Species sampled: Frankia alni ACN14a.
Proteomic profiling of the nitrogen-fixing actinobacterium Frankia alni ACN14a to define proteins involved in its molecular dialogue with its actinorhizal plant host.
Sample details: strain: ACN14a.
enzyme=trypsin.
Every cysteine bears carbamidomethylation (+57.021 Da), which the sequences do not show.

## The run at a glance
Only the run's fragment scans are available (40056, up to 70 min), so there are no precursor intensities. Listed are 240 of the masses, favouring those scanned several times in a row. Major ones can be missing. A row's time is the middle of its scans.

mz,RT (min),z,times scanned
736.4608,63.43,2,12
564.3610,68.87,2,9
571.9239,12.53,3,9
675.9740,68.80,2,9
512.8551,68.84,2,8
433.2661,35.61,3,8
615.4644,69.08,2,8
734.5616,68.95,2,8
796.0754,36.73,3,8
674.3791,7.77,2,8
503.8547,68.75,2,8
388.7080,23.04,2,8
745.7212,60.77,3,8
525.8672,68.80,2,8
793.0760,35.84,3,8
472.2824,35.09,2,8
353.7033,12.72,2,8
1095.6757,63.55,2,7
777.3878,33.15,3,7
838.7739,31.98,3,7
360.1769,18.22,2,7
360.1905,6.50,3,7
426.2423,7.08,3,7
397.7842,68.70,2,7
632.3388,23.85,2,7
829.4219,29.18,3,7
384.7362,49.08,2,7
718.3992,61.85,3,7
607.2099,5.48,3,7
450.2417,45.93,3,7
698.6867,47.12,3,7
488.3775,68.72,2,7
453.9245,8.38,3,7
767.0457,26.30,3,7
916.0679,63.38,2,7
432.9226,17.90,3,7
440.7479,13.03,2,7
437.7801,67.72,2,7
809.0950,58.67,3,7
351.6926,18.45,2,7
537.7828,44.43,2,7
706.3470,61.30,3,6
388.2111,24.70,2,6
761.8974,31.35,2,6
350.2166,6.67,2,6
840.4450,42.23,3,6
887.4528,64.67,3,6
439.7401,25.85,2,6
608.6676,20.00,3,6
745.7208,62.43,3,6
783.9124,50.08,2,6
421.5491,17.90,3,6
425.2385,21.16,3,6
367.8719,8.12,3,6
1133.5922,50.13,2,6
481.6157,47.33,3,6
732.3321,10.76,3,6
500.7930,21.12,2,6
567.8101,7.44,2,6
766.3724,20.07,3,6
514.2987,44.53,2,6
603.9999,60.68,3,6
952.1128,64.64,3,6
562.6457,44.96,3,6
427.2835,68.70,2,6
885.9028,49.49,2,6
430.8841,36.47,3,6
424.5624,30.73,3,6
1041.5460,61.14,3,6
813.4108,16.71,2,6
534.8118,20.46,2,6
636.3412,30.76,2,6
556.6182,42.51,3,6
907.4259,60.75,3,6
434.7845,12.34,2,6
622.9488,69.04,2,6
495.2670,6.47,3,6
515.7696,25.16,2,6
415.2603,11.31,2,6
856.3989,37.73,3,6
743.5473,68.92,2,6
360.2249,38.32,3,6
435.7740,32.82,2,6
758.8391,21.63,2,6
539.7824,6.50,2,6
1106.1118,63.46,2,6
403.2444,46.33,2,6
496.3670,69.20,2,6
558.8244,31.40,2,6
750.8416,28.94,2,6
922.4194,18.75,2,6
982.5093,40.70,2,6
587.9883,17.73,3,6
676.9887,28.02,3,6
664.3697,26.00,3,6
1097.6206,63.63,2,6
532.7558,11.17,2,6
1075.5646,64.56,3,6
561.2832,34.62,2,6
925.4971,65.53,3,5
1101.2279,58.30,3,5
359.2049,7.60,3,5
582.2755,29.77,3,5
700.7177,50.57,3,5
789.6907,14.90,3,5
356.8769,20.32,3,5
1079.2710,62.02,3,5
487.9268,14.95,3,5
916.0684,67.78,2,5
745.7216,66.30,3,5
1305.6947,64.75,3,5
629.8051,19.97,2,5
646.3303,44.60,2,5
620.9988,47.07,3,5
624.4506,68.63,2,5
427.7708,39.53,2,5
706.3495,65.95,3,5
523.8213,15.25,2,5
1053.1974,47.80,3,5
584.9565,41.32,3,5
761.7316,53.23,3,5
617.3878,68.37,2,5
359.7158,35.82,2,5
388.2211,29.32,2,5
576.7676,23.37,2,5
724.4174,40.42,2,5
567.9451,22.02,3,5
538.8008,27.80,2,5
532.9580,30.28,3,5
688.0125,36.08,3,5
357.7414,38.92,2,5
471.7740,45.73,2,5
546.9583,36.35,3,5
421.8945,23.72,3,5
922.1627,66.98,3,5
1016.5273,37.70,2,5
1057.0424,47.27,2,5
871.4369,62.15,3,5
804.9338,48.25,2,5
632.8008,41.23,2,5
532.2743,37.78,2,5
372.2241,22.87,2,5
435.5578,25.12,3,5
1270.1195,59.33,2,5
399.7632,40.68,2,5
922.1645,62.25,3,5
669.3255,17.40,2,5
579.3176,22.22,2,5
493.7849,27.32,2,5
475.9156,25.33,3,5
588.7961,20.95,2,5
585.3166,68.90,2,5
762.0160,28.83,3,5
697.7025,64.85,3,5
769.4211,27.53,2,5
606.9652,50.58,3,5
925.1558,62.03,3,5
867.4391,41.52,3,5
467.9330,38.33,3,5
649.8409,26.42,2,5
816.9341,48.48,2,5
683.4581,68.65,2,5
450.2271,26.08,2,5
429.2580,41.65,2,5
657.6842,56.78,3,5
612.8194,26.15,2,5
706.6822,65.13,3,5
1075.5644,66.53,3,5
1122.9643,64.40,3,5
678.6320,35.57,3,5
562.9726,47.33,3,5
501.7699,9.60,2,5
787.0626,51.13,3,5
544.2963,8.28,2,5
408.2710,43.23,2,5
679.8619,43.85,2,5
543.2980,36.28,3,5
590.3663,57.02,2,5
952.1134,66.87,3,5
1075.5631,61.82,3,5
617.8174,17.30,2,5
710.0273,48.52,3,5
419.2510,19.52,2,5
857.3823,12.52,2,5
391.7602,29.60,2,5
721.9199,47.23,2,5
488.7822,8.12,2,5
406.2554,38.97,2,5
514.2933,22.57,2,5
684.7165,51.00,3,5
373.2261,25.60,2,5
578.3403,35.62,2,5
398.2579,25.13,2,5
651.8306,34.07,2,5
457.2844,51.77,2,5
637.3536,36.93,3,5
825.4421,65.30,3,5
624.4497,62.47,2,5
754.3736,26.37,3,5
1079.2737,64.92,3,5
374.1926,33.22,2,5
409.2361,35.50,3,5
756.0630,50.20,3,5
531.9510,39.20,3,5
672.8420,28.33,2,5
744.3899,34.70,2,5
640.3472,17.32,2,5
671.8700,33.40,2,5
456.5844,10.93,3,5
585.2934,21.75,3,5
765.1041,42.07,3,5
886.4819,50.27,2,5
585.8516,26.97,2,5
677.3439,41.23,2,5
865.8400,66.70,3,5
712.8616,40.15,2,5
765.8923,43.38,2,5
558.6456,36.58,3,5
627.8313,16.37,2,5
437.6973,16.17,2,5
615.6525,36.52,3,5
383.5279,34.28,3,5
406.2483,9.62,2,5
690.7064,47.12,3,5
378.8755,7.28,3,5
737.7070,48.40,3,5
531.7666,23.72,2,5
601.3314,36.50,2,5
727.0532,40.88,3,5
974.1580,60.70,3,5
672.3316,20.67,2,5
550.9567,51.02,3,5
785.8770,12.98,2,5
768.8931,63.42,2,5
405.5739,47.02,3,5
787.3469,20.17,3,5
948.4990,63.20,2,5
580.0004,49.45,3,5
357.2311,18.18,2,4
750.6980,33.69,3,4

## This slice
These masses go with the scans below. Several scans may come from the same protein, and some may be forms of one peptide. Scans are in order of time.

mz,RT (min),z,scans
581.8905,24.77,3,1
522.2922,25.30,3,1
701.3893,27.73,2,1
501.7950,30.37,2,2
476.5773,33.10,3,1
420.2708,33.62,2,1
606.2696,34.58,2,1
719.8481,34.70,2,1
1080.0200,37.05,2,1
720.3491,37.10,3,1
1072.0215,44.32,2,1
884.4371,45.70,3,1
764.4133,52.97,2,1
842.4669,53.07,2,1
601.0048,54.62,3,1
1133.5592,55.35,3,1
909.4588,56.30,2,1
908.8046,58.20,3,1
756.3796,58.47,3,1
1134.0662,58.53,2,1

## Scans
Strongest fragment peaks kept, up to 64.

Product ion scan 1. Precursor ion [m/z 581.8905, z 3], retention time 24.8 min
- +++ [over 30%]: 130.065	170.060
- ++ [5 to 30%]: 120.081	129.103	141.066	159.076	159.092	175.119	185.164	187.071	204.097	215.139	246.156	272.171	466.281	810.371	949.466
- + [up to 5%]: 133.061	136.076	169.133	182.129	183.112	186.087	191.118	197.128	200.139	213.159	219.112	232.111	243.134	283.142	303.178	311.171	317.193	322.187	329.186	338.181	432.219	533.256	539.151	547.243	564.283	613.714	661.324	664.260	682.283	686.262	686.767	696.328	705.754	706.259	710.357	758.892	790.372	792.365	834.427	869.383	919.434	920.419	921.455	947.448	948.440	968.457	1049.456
Likeliest peptide: no confident match

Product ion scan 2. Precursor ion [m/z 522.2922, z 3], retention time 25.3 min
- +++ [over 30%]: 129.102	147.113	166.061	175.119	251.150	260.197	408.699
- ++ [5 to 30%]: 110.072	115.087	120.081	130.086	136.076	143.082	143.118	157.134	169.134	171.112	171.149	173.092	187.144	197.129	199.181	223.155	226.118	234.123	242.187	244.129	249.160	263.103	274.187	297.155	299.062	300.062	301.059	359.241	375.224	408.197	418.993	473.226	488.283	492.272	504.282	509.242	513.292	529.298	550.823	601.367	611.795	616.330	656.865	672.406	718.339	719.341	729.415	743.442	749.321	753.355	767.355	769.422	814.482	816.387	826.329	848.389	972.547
Likeliest peptide: unknown

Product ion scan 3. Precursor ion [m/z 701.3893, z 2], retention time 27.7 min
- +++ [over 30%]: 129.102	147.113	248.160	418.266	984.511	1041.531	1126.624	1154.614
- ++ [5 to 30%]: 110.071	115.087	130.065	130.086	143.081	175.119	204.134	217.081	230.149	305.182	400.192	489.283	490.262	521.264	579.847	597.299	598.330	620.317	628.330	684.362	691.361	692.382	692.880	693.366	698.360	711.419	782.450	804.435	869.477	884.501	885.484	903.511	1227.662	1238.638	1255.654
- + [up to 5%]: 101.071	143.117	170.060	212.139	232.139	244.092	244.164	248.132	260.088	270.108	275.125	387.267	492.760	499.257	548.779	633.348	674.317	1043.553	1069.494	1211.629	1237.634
Likeliest peptide: AGDRVVLASDGITK (99%)
Source protein: PPM-type phosphatase domain-containing protein (FRAAL6686, Q0RB79)
Labelled peaks:
y2	248.160
b11	1041.531
b10	984.511
b12	1154.614
y1	147.113
y1-H2O	129.102
a12	1126.624
y4	418.266
precursor-NH3^2+	692.880
precursor-H2O^2+	692.382
y2-H2O	230.149
b8	782.450
y1-NH3	130.086
y11^2+	579.847
b7	711.419
b6	598.330
b13	1255.654
b11^2+	521.264
b13^2+	628.330
b4	400.192
y9	903.511
y6	620.317
y8	804.435
b9	869.477
y7	691.361
a13	1227.662
b13-NH3	1238.638
b13-H2O	1237.634
b3	244.092
b5	499.257
a2	101.071
int SDG	260.088
b10^2+	492.760

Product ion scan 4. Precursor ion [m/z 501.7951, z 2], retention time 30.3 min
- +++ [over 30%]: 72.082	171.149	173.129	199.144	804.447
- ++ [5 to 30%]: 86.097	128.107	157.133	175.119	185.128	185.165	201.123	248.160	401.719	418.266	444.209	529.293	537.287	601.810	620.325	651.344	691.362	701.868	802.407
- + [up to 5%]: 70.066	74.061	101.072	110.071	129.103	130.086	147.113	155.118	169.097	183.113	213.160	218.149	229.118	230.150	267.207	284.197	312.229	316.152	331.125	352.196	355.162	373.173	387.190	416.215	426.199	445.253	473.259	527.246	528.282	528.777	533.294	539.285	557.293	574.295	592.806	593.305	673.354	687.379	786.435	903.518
Relative to scan 3, the neutral mass is about 399.19 Da lighter. Recurring here: scan 3's y1, y2, y4, y6, y7, y8 and y9. Shifted by that mass: scan 3's b6 to 199.144 (b2 here), b7 to 312.229 (b3 here).
Likeliest peptide: VVLASDGITK (99%)
Source protein: PPM-type phosphatase domain-containing protein (FRAAL6686, Q0RB79)
Labelled peaks:
a2	171.149
imm(V)	72.082
b2	199.144
y8	804.447
y7	691.362
imm(L/I)	86.097
y6	620.325
y4	418.266
y2	248.160
int LA-CO	157.133
int LA	185.128
int VL-CO	185.165
y1	147.113
b3	312.229
y1-H2O	129.103
y5	533.294
y9	903.518
imm(T)	74.061
int ASDG	331.125
int VL	213.160
y8-H2O	786.435
int LASD	387.190
y2-H2O	230.150
y1-NH3	130.086
y7-H2O	673.354
int SDGI	373.173
int VLA	284.197
Probably co-isolated: TVDIENVGR/2 at m/z 501.76, with y1 175.119, b2 201.123, b3 316.152, y4 445.253, y5 574.295, y6 687.379, y7 802.407

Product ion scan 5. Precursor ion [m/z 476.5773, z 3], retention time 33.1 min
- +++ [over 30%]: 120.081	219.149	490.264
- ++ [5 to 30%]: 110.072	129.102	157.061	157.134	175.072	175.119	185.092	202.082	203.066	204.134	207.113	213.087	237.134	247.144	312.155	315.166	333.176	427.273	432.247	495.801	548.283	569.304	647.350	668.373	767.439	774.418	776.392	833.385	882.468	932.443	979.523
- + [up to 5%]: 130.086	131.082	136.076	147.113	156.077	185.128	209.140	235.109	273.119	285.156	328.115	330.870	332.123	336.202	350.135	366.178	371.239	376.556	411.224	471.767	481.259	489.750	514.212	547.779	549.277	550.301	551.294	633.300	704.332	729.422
Likeliest peptide: VFSDPDVVHVEGK (99%)
Source protein: Ribosome-binding ATPase YchF (ychF, Q0RCR2)
Labelled peaks:
imm(F)	120.081
y9^2+	490.264
a2	219.149
imm(H)	110.072
int DP	213.087
y5	569.304
y2	204.134
y9	979.523
y6	668.373
y8	882.468
b2	247.144
y7	767.439
int PDV	312.155
y3-H2O	315.166
y1-H2O	129.102
b10^2+	548.283
int SD-CO	175.072
y3	333.176
int SD	203.066
y4	432.247
int PDVVHV	647.350
int FS-CO	207.113
int DP-CO	185.092
int VH	237.134
int FSD-H2O	332.123
y1	147.113
int VVH	336.202
int VH-CO	209.140
int DPD	328.115
int FSD	350.135
y10^2+	547.779
y9-H2O^2+	481.259
y1-NH3	130.086
int FS	235.109
int HVE	366.178
y5-H2O	551.294
int PDVV	411.224
y5^2+	285.156

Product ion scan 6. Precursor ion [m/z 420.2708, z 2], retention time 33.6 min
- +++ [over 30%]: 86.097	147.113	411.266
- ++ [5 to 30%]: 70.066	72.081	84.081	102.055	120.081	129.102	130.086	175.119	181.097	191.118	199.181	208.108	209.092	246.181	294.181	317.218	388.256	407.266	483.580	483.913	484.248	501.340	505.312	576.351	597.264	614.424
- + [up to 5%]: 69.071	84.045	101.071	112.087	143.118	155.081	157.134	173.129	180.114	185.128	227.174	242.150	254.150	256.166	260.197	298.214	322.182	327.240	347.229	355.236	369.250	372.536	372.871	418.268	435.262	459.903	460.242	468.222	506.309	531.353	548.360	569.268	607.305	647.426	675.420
Likeliest peptide: QPLLAAVK (99%)
Source protein: Ribosome-binding ATPase YchF (ychF, Q0RCR2)
Labelled peaks:
imm(L/I)	86.097
y1	147.113
precursor-H2O^2+	411.266
y4	388.256
imm(V)	72.081
y1-H2O	129.102
b6-H2O	576.351
y1-NH3	130.086
b2-NH3	209.092
int LL-CO	199.181
y5	501.340
y3	317.218
y2	246.181
y6	614.424
imm(P)	70.066
b2-H2O	208.108
imm(K-NH3)	84.081
b5-H2O	505.312
b4-NH3	435.262
b7-H2O	675.420
int LL	227.174
imm(Q-NH3)	84.045
int LAA	256.166
a1	101.071
int LLAA	369.250
int LA	185.128
int LA-CO	157.134
int LLA	298.214
int LAAV	355.236
int AAV	242.150

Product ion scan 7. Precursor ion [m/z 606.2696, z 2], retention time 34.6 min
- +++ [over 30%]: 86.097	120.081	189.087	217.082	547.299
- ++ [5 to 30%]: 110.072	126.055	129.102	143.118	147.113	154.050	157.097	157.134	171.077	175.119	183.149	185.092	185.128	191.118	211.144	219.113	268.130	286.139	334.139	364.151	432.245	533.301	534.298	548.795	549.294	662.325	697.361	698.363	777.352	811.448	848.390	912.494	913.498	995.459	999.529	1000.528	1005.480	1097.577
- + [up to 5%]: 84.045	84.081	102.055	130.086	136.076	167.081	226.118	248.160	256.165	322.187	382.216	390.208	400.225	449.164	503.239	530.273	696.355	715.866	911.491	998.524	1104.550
Likeliest peptide: SEFADDPQFR (99%)
Source protein: Serine/threonine protein kinase (FRAAL0578, Q0RT50)
Labelled peaks:
y4	547.299
b2	217.082
imm(F)	120.081
a2	189.087
y7	848.390
y6	777.352
y8	995.459
y1	175.119
int FA-CO	191.118
y5	662.325
int FA	219.113
b3	364.151
int FAD	334.139
y4-NH3	530.273
imm(E-H2O)	84.045
imm(E)	102.055
int FADD	449.164
int PQ	226.118
y2	322.187

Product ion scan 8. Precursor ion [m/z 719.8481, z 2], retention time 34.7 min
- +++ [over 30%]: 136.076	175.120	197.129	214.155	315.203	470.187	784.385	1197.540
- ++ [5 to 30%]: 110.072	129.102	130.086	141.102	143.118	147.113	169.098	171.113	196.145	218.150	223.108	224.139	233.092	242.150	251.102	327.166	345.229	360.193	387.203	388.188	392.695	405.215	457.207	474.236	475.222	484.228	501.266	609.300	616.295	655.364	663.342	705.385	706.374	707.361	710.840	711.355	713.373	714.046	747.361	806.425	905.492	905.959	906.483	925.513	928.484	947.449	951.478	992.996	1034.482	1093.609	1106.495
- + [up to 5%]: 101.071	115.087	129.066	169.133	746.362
Likeliest peptide: QLYSYPADADPAK (99%)
Source protein: ABC-type transport system, membrane component (FRAAL4583, Q0RH10)
Labelled peaks:
y8	784.385
y3	315.203
imm(Y)	136.076
a2	214.155
int PADAD	470.187
y11	1197.540
b2	242.150
y10	1034.482
y1-H2O	129.102
b2-H2O	224.139
y1	147.113
y5	501.266
y9	947.449
int YS-H2O	233.092
int PA	169.098
int YS-CO	223.108
b3-H2O	387.203
precursor-H2O^2+	710.840
b3	405.215
b4-NH3	475.222
b3-NH3	388.188
y6	616.295
int PA-CO	141.102
int YS	251.102
y2	218.150
y1-NH3	130.086
y8^2+	392.695
a1	101.071

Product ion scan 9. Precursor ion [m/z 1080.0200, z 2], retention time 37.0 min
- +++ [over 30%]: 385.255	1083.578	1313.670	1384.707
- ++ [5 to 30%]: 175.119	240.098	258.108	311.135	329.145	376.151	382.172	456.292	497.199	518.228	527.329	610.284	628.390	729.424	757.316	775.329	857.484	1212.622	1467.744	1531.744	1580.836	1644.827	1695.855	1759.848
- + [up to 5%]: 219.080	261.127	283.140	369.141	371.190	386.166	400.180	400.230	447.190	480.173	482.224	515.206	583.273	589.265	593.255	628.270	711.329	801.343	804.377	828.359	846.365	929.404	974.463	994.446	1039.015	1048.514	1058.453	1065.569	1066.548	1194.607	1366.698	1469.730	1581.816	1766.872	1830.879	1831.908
Likeliest peptide: EQAADLM[Oxidation]ATEPEQTTAAPLR (99%)
Source protein: PPM-type phosphatase domain-containing protein (FRAAL6686, Q0RB79)
Labelled peaks:
y10	1083.578
y13	1384.707
y12	1313.670
y3	385.255
y11	1212.622
b3-H2O	311.135
b5-H2O	497.199
b2	258.108
y14	1531.744
y14-CH4SO	1467.744
b2-H2O	240.098
b6-H2O	610.284
y4	456.292
b4-H2O	382.172
y7	729.424
b3	329.145
y8	857.484
b7-H2O	757.316
y5	527.329
y16	1759.848
y1	175.119
y15	1644.827
y15-CH4SO	1580.836
y16-CH4SO	1695.855
int DLM[Oxidation]	376.151
b7	775.329
int ADLM[Oxidation]	447.190
y11-H2O	1194.607
b5	515.206
y13-H2O	1366.698
b9-H2O	929.404
y17	1830.879
b10-H2O	1058.453
int AADL	371.190
b8	846.365
int M[Oxidation]A	219.080
b8-H2O	828.359
int QAAD	386.166
b7-CH4SO	711.329
int LM[Oxidation]	261.127
y10-H2O	1065.569
y10-NH3	1066.548
b4	400.180

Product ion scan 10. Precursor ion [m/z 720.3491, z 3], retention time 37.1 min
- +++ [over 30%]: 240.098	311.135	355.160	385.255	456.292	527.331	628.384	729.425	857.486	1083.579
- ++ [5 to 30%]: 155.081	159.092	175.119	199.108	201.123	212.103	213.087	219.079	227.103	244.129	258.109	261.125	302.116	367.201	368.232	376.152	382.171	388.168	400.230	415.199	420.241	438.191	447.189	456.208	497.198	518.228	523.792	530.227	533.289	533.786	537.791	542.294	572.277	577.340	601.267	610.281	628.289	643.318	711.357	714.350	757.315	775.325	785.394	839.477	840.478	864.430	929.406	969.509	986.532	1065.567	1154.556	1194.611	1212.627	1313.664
Same neutral mass as scan 9, at another charge and at about the same time. Shared peaks include that scan's y3, y4, y5, y7, y8, y10, y11 and y12.
Likeliest peptide: EQAADLM[Oxidation]ATEPEQTTAAPLR (99%)
Source protein: PPM-type phosphatase domain-containing protein (FRAAL6686, Q0RB79)
Labelled peaks:
y10	1083.579
y7	729.425
y6	628.384
y3	385.255
y8	857.486
y5	527.331
b2-H2O	240.098
y4	456.292
b3-H2O	311.135
int PEQ	355.160
int EP	227.103
y10^2+	542.294
b2	258.109
b5-H2O	497.198
y1	175.119
int EP-CO	199.108
b6-H2O	610.281
precursor-H2O^3+	714.350
y10-H2O	1065.567
y10-NH3^2+	533.786
y10-H2O^2+	533.289
y9	986.532
y11	1212.627
y8-H2O^2+	420.241
b4-H2O	382.171
y3-NH3	368.232
b7-H2O	757.315
int PEQT	456.208
b6	628.289
int TAA	244.129
b7	775.325
int DLM[Oxidation]	376.152
int ADLM[Oxidation]	447.189
y8-H2O	839.477
y12	1313.664
int M[Oxidation]A	219.079
int LM[Oxidation]	261.125
y9-NH3	969.509
b9-H2O	929.406
y11-H2O	1194.611

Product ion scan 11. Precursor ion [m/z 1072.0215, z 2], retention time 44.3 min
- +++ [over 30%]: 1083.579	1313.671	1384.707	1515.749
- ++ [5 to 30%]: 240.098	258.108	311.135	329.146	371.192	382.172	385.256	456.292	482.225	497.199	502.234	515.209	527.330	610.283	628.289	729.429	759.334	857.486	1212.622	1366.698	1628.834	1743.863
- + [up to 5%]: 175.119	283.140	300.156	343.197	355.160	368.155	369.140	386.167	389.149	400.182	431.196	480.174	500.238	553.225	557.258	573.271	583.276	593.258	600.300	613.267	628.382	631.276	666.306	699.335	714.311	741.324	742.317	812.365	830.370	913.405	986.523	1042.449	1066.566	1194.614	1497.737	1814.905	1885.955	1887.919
Relative to scan 9, this peptide measures about 16.00 Da lighter. Shared peaks include scan 9's y4, y5, y7, y8, y10, y11, y12 and y13. Moved by the same mass: that scan's b7 to 759.334, b8 to 830.370, y14 to 1515.749, y15 to 1628.834, y16 to 1743.863.
Likeliest peptide: EQAADLMATEPEQTTAAPLR (99%)
Source protein: PPM-type phosphatase domain-containing protein (FRAAL6686, Q0RB79)
Labelled peaks:
y10	1083.579
y13	1384.707
y12	1313.671
y14	1515.749
b5-H2O	497.199
y11	1212.622
b3-H2O	311.135
y3	385.256
b2	258.108
b6-H2O	610.283
b2-H2O	240.098
y16	1743.863
y15	1628.834
y4	456.292
b4-H2O	382.172
b6	628.289
b3	329.146
y8	857.486
b7	759.334
y7	729.429
int AADL	371.192
b5	515.209
y13-H2O	1366.698
y5	527.330
y1	175.119
b7-H2O	741.324
y17	1814.905
int QAAD	386.167
b8	830.370
y6	628.382
y11-H2O	1194.614
y14-H2O	1497.737
a6	600.300
int ADLM	431.196
int PEQTT	557.258
b4	400.182
b8-H2O	812.365
b9-H2O	913.405
int ADL	300.156
int PEQ	355.160
y9	986.523
b10-H2O	1042.449

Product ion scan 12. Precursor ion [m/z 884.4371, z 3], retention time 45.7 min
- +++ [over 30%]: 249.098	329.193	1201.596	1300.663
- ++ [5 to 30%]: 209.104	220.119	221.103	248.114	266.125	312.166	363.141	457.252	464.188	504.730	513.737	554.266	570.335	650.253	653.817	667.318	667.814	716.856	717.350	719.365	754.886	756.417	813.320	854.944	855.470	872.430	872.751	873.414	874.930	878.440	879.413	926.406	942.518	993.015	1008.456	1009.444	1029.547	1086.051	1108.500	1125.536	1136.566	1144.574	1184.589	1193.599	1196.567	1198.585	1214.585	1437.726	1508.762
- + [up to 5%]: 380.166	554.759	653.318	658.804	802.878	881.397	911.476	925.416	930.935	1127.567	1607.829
Likeliest peptide: QHNTGEYLTVAHVGDSSVWLQPGR (99%)
Source protein: PPM-type phosphatase domain-containing protein (FRAAL6686, Q0RB79)
Labelled peaks:
y11	1201.596
y12	1300.663
b2-NH3	249.098
y3	329.193
precursor-H2O^3+	878.440
y9	1029.547
y13	1437.726
y6	756.417
y14	1508.762
b11-H2O	1196.567
y22^2+	1193.599
b3-NH3	363.141
b2-H2O	248.114
y13^2+	719.365
b12-NH3^2+	667.814
b12-H2O^2+	667.318
y20^2+	1086.051
y10	1144.574
b2	266.125
y4	457.252
y5	570.335
b4-NH3	464.188
b6-NH3	650.253
b7-NH3	813.320
y21^2+	1136.566
y8	942.518
y14^2+	754.886
b8-NH3	926.406
b10-H2O	1125.536
b9-H2O^2+	513.737
y18^2+	993.015
y16^2+	854.944
int AH	209.104
y3-NH3	312.166
b11	1214.585
b13-NH3^2+	717.350
b13-H2O^2+	716.856
b15-H2O^2+	802.878
y15	1607.829
b3	380.166
b8-H2O	925.416
y17^2+	911.476

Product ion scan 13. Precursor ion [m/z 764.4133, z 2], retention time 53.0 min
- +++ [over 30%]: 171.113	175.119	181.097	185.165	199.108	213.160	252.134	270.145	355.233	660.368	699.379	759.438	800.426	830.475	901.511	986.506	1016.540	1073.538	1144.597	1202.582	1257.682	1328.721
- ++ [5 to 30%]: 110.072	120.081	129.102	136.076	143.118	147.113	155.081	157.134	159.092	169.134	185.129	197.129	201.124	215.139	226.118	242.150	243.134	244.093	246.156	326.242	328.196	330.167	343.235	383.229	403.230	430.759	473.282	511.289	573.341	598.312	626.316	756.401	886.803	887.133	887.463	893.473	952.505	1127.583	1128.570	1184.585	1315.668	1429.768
Likeliest peptide: LVIESWTPEQGLR (99%)
Source protein: Uncharacterized protein (FRAAL4125, Q0RIA4)
Labelled peaks:
y6	699.379
y1	175.119
b2	213.160
y9	1073.538
a2	185.165
y7	800.426
y10	1202.582
y8	986.506
y11	1315.668
b3	326.242
imm(W)	159.092
y4	473.282
int IES	330.167
y3-NH3	328.196
Probably co-isolated: PTALQDAAVSAVLDR/2 at m/z 763.91, with b2 199.108, b3 270.145, b4 383.229, y3 403.230, b5 511.289, b6 626.316, y6 660.368, y7 759.438, y8 830.475, y9 901.511, y10 1016.540, y11 1144.597, y12 1257.682, y13 1328.721, y14 1429.768

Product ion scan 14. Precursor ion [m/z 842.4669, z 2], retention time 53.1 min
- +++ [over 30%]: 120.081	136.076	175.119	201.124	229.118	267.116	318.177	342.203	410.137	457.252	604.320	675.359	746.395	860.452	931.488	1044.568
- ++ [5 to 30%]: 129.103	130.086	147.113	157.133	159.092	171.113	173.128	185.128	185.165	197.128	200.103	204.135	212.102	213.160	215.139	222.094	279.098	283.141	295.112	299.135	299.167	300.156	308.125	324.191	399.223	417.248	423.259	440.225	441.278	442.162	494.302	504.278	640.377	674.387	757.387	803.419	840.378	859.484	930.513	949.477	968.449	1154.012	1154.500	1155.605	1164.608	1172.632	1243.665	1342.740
Likeliest peptide: EVIVAQLAGEGLSVNGK (99%)
Source protein: DUF124 domain-containing protein (FRAAL4476, Q0RHB3)
Labelled peaks:
b2	229.118
y10	931.488
y9	860.452
b3	342.203
a2	201.124
y11	1044.568
y3	318.177
y5	504.278
y13	1243.665
y1-H2O	129.103
y7	674.387
b4	441.278
b3-H2O	324.191
y12-NH3	1155.605
y14	1342.740
y12	1172.632
b4-H2O	423.259
y4	417.248
y1	147.113
y8	803.419
b6	640.377
b5-H2O	494.302
y2	204.135
int EGL	300.156
y1-NH3	130.086

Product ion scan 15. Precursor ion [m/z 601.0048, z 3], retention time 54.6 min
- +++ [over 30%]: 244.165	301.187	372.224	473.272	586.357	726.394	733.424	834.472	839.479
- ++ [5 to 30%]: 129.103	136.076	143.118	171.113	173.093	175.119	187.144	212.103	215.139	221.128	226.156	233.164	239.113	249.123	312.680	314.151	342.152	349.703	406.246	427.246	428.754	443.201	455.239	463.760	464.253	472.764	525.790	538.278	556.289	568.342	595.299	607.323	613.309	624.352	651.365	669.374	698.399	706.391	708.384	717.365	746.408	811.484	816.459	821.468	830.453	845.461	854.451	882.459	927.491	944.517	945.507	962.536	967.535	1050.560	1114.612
Likeliest peptide: IGFHTLGLQTFLTAGPK (99%)
Source protein: Ribosome-binding ATPase YchF (ychF, Q0RCR2)
Labelled peaks:
y6	586.357
y8	834.472
y5	473.272
b7	726.394
y7	733.424
y3	301.187
b8	839.479
y4	372.224
y2	244.165
y9-NH3	945.507
b7-H2O	708.384
b5	556.289
int TF-CO	221.128
b5-H2O	538.278
b8-H2O	821.468
a2	143.118
a7	698.399
y9-H2O^2+	472.764
a8	811.484
b9	967.535
b6	669.374
b2	171.113
y2-H2O	226.156
y9	962.536
int TF	249.123
y1-H2O	129.103
b6-H2O	651.365
b13-H2O^2+	706.391
int GFHT	443.201
b4	455.239
a4	427.246
y6-H2O	568.342
int TL	215.139
int TL-CO	187.144
int HT	239.113
b10-H2O^2+	525.790
y9-H2O	944.517
y8-H2O	816.459
int TA	173.093

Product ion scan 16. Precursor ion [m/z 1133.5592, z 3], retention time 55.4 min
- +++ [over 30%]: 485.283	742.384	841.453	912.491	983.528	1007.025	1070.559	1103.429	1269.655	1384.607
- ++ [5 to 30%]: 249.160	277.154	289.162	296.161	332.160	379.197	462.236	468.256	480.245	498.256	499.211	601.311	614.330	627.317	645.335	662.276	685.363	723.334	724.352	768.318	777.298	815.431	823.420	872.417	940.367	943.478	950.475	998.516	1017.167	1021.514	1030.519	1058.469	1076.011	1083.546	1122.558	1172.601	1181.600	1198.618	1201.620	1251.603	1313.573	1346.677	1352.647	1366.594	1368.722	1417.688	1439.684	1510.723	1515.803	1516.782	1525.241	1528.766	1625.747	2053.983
Likeliest peptide: YYDPQTGDYPIAPPTTTFVAQSAAVGAEPVGGR via the M+2 peak (99%)
Source protein: PPM-type phosphatase domain-containing protein (FRAAL6686, Q0RB79)
Labelled peaks:
y8	742.384
y5	485.283
b12	1384.607
y10	912.491
y21^2+	1007.025
y9	841.453
y12	1070.559
b9	1103.429
y14	1269.655
y11	983.528
y7	685.363
y13	1198.618
y6	614.330
int PQTGD	499.211
y15	1368.722
b11	1313.573
y3	289.162
b8	940.367
b12-H2O	1366.594
y21-NH3^2+	998.516
int PQTGDY	662.276
int PPTTT	498.256
int PPT	296.161
y16	1515.803
b6	768.318
y13-NH3	1181.600
y5-NH3	468.256

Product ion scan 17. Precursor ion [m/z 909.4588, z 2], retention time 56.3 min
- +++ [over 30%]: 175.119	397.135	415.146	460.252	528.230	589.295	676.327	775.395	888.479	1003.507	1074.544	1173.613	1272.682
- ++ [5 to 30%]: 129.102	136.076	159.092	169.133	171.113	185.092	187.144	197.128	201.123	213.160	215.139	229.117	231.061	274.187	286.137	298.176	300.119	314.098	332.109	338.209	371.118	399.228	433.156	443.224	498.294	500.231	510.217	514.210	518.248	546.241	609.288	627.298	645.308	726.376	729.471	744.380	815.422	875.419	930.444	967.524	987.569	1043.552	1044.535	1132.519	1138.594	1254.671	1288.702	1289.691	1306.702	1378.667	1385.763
Likeliest peptide: DDTTIVVADLVSEPTSR (99%)
Source protein: PPM-type phosphatase domain-containing protein (FRAAL6686, Q0RB79)
Labelled peaks:
y11	1173.613
y12	1272.682
y4	460.252
y10	1074.544
b4-H2O	415.146
y6	676.327
b5-H2O	528.230
y9	1003.507
y8	888.479
y7	775.395
y1	175.119
y5	589.295
b6	645.308
b5	546.241
b4	433.156
b6-H2O	627.298
b3-H2O	314.098
b2	231.061
y4-NH3	443.224
y13	1385.763
b3	332.109
int TI	215.139
int TI-H2O	197.128
b7	744.380
a5	518.248
int VA	171.113
b9	930.444
int IV	213.160
int DL	229.117
b8	815.422
int TI-CO	187.144
int DL-CO	201.123
y12-H2O	1254.671

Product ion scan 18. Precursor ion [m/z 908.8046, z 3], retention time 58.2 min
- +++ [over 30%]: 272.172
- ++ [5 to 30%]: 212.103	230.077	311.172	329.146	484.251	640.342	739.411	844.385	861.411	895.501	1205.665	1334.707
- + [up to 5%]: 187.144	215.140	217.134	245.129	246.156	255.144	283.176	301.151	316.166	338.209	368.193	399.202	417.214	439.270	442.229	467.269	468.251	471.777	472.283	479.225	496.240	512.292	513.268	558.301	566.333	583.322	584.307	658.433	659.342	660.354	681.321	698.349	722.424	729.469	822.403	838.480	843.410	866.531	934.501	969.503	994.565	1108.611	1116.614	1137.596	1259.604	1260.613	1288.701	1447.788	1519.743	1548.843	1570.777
Likeliest peptide: NDVLAANYPFATIEPNVGVVGVPDPR (99%)
Source protein: Ribosome-binding ATPase YchF (ychF, Q0RCR2)
Labelled peaks:
y2	272.172
y12	1205.665
b3	329.146
y9	895.501
y7	739.411
b8	861.411
y6	640.342
int PN	212.103
b2	230.077
y4	484.251
y13	1334.707
int PNV	311.172
b8-NH3	844.385
b5	513.268
y13-NH3^2+	659.342
b4	442.229
int PNVG	368.193
b6	584.307
int PFA	316.166
int TI-CO	187.144
y10	994.565
y8	838.480
b7	698.349
b7-NH3	681.321
int PNVGVV	566.333
y2-NH3	255.144
y11	1108.611
y5	583.322
int TI	215.140
int PF	245.129
int PFAT	417.214
b12-H2O isotope	1260.613
b12-H2O	1259.604
a3	301.151
y15	1548.843
b14	1519.743
int PF-CO	217.134
b5-NH3	496.240
y14	1447.788

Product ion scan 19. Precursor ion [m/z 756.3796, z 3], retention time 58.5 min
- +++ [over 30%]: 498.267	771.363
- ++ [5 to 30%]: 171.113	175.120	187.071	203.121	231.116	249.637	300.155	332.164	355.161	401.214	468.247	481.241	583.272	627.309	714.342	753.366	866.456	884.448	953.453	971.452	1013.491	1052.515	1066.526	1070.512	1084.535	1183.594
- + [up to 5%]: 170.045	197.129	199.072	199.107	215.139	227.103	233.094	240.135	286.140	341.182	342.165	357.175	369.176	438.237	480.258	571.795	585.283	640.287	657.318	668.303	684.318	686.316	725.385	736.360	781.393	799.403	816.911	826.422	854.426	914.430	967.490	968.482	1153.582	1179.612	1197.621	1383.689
Likeliest peptide: VMTPEQLDGLLGELGSEPPER (99%)
Source protein: PPM-type phosphatase domain-containing protein (FRAAL6686, Q0RB79)
Labelled peaks:
y4	498.267
y7	771.363
y10	1070.512
y8	884.448
y6	714.342
b10	1084.535
b2	231.116
y1	175.120
a2	203.121
int PEQ	355.161
int GE	187.071
int PEQLD	583.272
b9	971.452
y4-NH3	481.241
int LGE	300.155
b10-H2O	1066.526
y5	627.309
b3	332.164
y4^2+	249.637
int GL	171.113
y3	401.214
y9	1013.491
int PEQL	468.247
y11	1183.594
int PE	227.103
b6	686.316
b13	1383.689
y18^2+	968.482
int LDG	286.140
b7	799.403
int MT	233.094
int QLD	357.175
b11	1197.621
int TP	199.107
b8	914.430
b6-H2O	668.303
b7-H2O	781.393
b11-H2O	1179.612
y4-H2O	480.258

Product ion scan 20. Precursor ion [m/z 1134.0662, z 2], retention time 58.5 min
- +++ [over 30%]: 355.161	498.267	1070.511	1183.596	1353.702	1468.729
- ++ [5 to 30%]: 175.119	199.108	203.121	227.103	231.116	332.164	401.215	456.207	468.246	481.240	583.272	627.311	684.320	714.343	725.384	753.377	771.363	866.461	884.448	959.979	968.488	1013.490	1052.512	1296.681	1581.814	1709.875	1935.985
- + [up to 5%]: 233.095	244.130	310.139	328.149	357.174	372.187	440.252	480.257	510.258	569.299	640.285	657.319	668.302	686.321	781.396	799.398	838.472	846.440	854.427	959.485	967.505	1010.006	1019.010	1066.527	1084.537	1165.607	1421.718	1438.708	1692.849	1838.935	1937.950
The same neutral mass as scan 19, in a different charge state and at about the same time. Shared peaks include that scan's y5, y6, y7, y8, y9, y10, y11 and y18^2+.
Likeliest peptide: VMTPEQLDGLLGELGSEPPER (99%)
Source protein: PPM-type phosphatase domain-containing protein (FRAAL6686, Q0RB79)
Labelled peaks:
y4	498.267
y10	1070.511
y11	1183.596
y13	1353.702
y14	1468.729
int PEQ	355.161
y7	771.363
y8	884.448
y15	1581.814
int PEQLD	583.272
b2	231.116
int PE	227.103
y18^2+	968.488
y1	175.119
a2	203.121
int PEQL	468.246
y9	1013.490
y12	1296.681
y16	1709.875
y6	714.343
y4-NH3	481.240
y5	627.311
y3	401.215
b3	332.164
int TP	199.108
int TPEQ	456.207
y18-NH3^2+	959.979
y16-NH3	1692.849
b10	1084.537
b6-H2O	668.302
b7-H2O	781.396
b10-H2O	1066.527
b7	799.398
y18-H2O^2+	959.485
int QLD	357.174
int TPE-H2O	310.139
y19^2+	1019.010
y4-H2O	480.257
int TPE	328.149
b6	686.321
y19-H2O^2+	1010.006
y16-H2O^2+	846.440
int MT	233.095

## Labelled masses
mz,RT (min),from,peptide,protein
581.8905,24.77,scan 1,unknown,-
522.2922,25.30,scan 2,unknown,-
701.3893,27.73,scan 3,AGDRVVLASDGITK,PPM-type phosphatase domain-containing protein (Q0RB79)
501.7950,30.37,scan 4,VVLASDGITK,PPM-type phosphatase domain-containing protein (Q0RB79)
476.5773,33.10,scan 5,VFSDPDVVHVEGK,ychF
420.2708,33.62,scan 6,QPLLAAVK,ychF
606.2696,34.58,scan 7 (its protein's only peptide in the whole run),SEFADDPQFR,Serine/threonine protein kinase (Q0RT50) (rests on one peptide)
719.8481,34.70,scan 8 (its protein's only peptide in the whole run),QLYSYPADADPAK,"ABC-type transport system, membrane component (Q0RH10) (rests on one peptide)"
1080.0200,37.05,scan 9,EQAADLM[Oxidation]ATEPEQTTAAPLR,PPM-type phosphatase domain-containing protein (Q0RB79)
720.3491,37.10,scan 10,EQAADLM[Oxidation]ATEPEQTTAAPLR,PPM-type phosphatase domain-containing protein (Q0RB79)
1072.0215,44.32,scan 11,EQAADLMATEPEQTTAAPLR,PPM-type phosphatase domain-containing protein (Q0RB79)
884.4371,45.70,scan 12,QHNTGEYLTVAHVGDSSVWLQPGR,PPM-type phosphatase domain-containing protein (Q0RB79)
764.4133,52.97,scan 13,LVIESWTPEQGLR,Uncharacterized protein (Q0RIA4)
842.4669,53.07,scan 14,EVIVAQLAGEGLSVNGK,DUF124 domain-containing protein (Q0RHB3)
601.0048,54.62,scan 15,IGFHTLGLQTFLTAGPK,ychF
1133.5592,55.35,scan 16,YYDPQTGDYPIAPPTTTFVAQSAAVGAEPVGGR via the M+2 peak,PPM-type phosphatase domain-containing protein (Q0RB79)
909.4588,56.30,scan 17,DDTTIVVADLVSEPTSR,PPM-type phosphatase domain-containing protein (Q0RB79)
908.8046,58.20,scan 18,NDVLAANYPFATIEPNVGVVGVPDPR,ychF
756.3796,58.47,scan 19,VMTPEQLDGLLGELGSEPPER,PPM-type phosphatase domain-containing protein (Q0RB79)
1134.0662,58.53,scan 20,VMTPEQLDGLLGELGSEPPER,PPM-type phosphatase domain-containing protein (Q0RB79)

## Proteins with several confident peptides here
- Scans 3, 4, 9, 10, 11, 12, 16, 17, 19 and 20: 7 peptides of PPM-type phosphatase domain-containing protein (FRAAL6686, Q0RB79). These scans cover residues 152-184, 211-230, 331-354, 392-426 and 442-458 of its 458 residues.
- Scans 5, 6, 15 and 18: 4 peptides of Ribosome-binding ATPase YchF (ychF, Q0RCR2). These scans cover residues 25-50, 106-118, 158-165 and 267-283 of its 358 residues.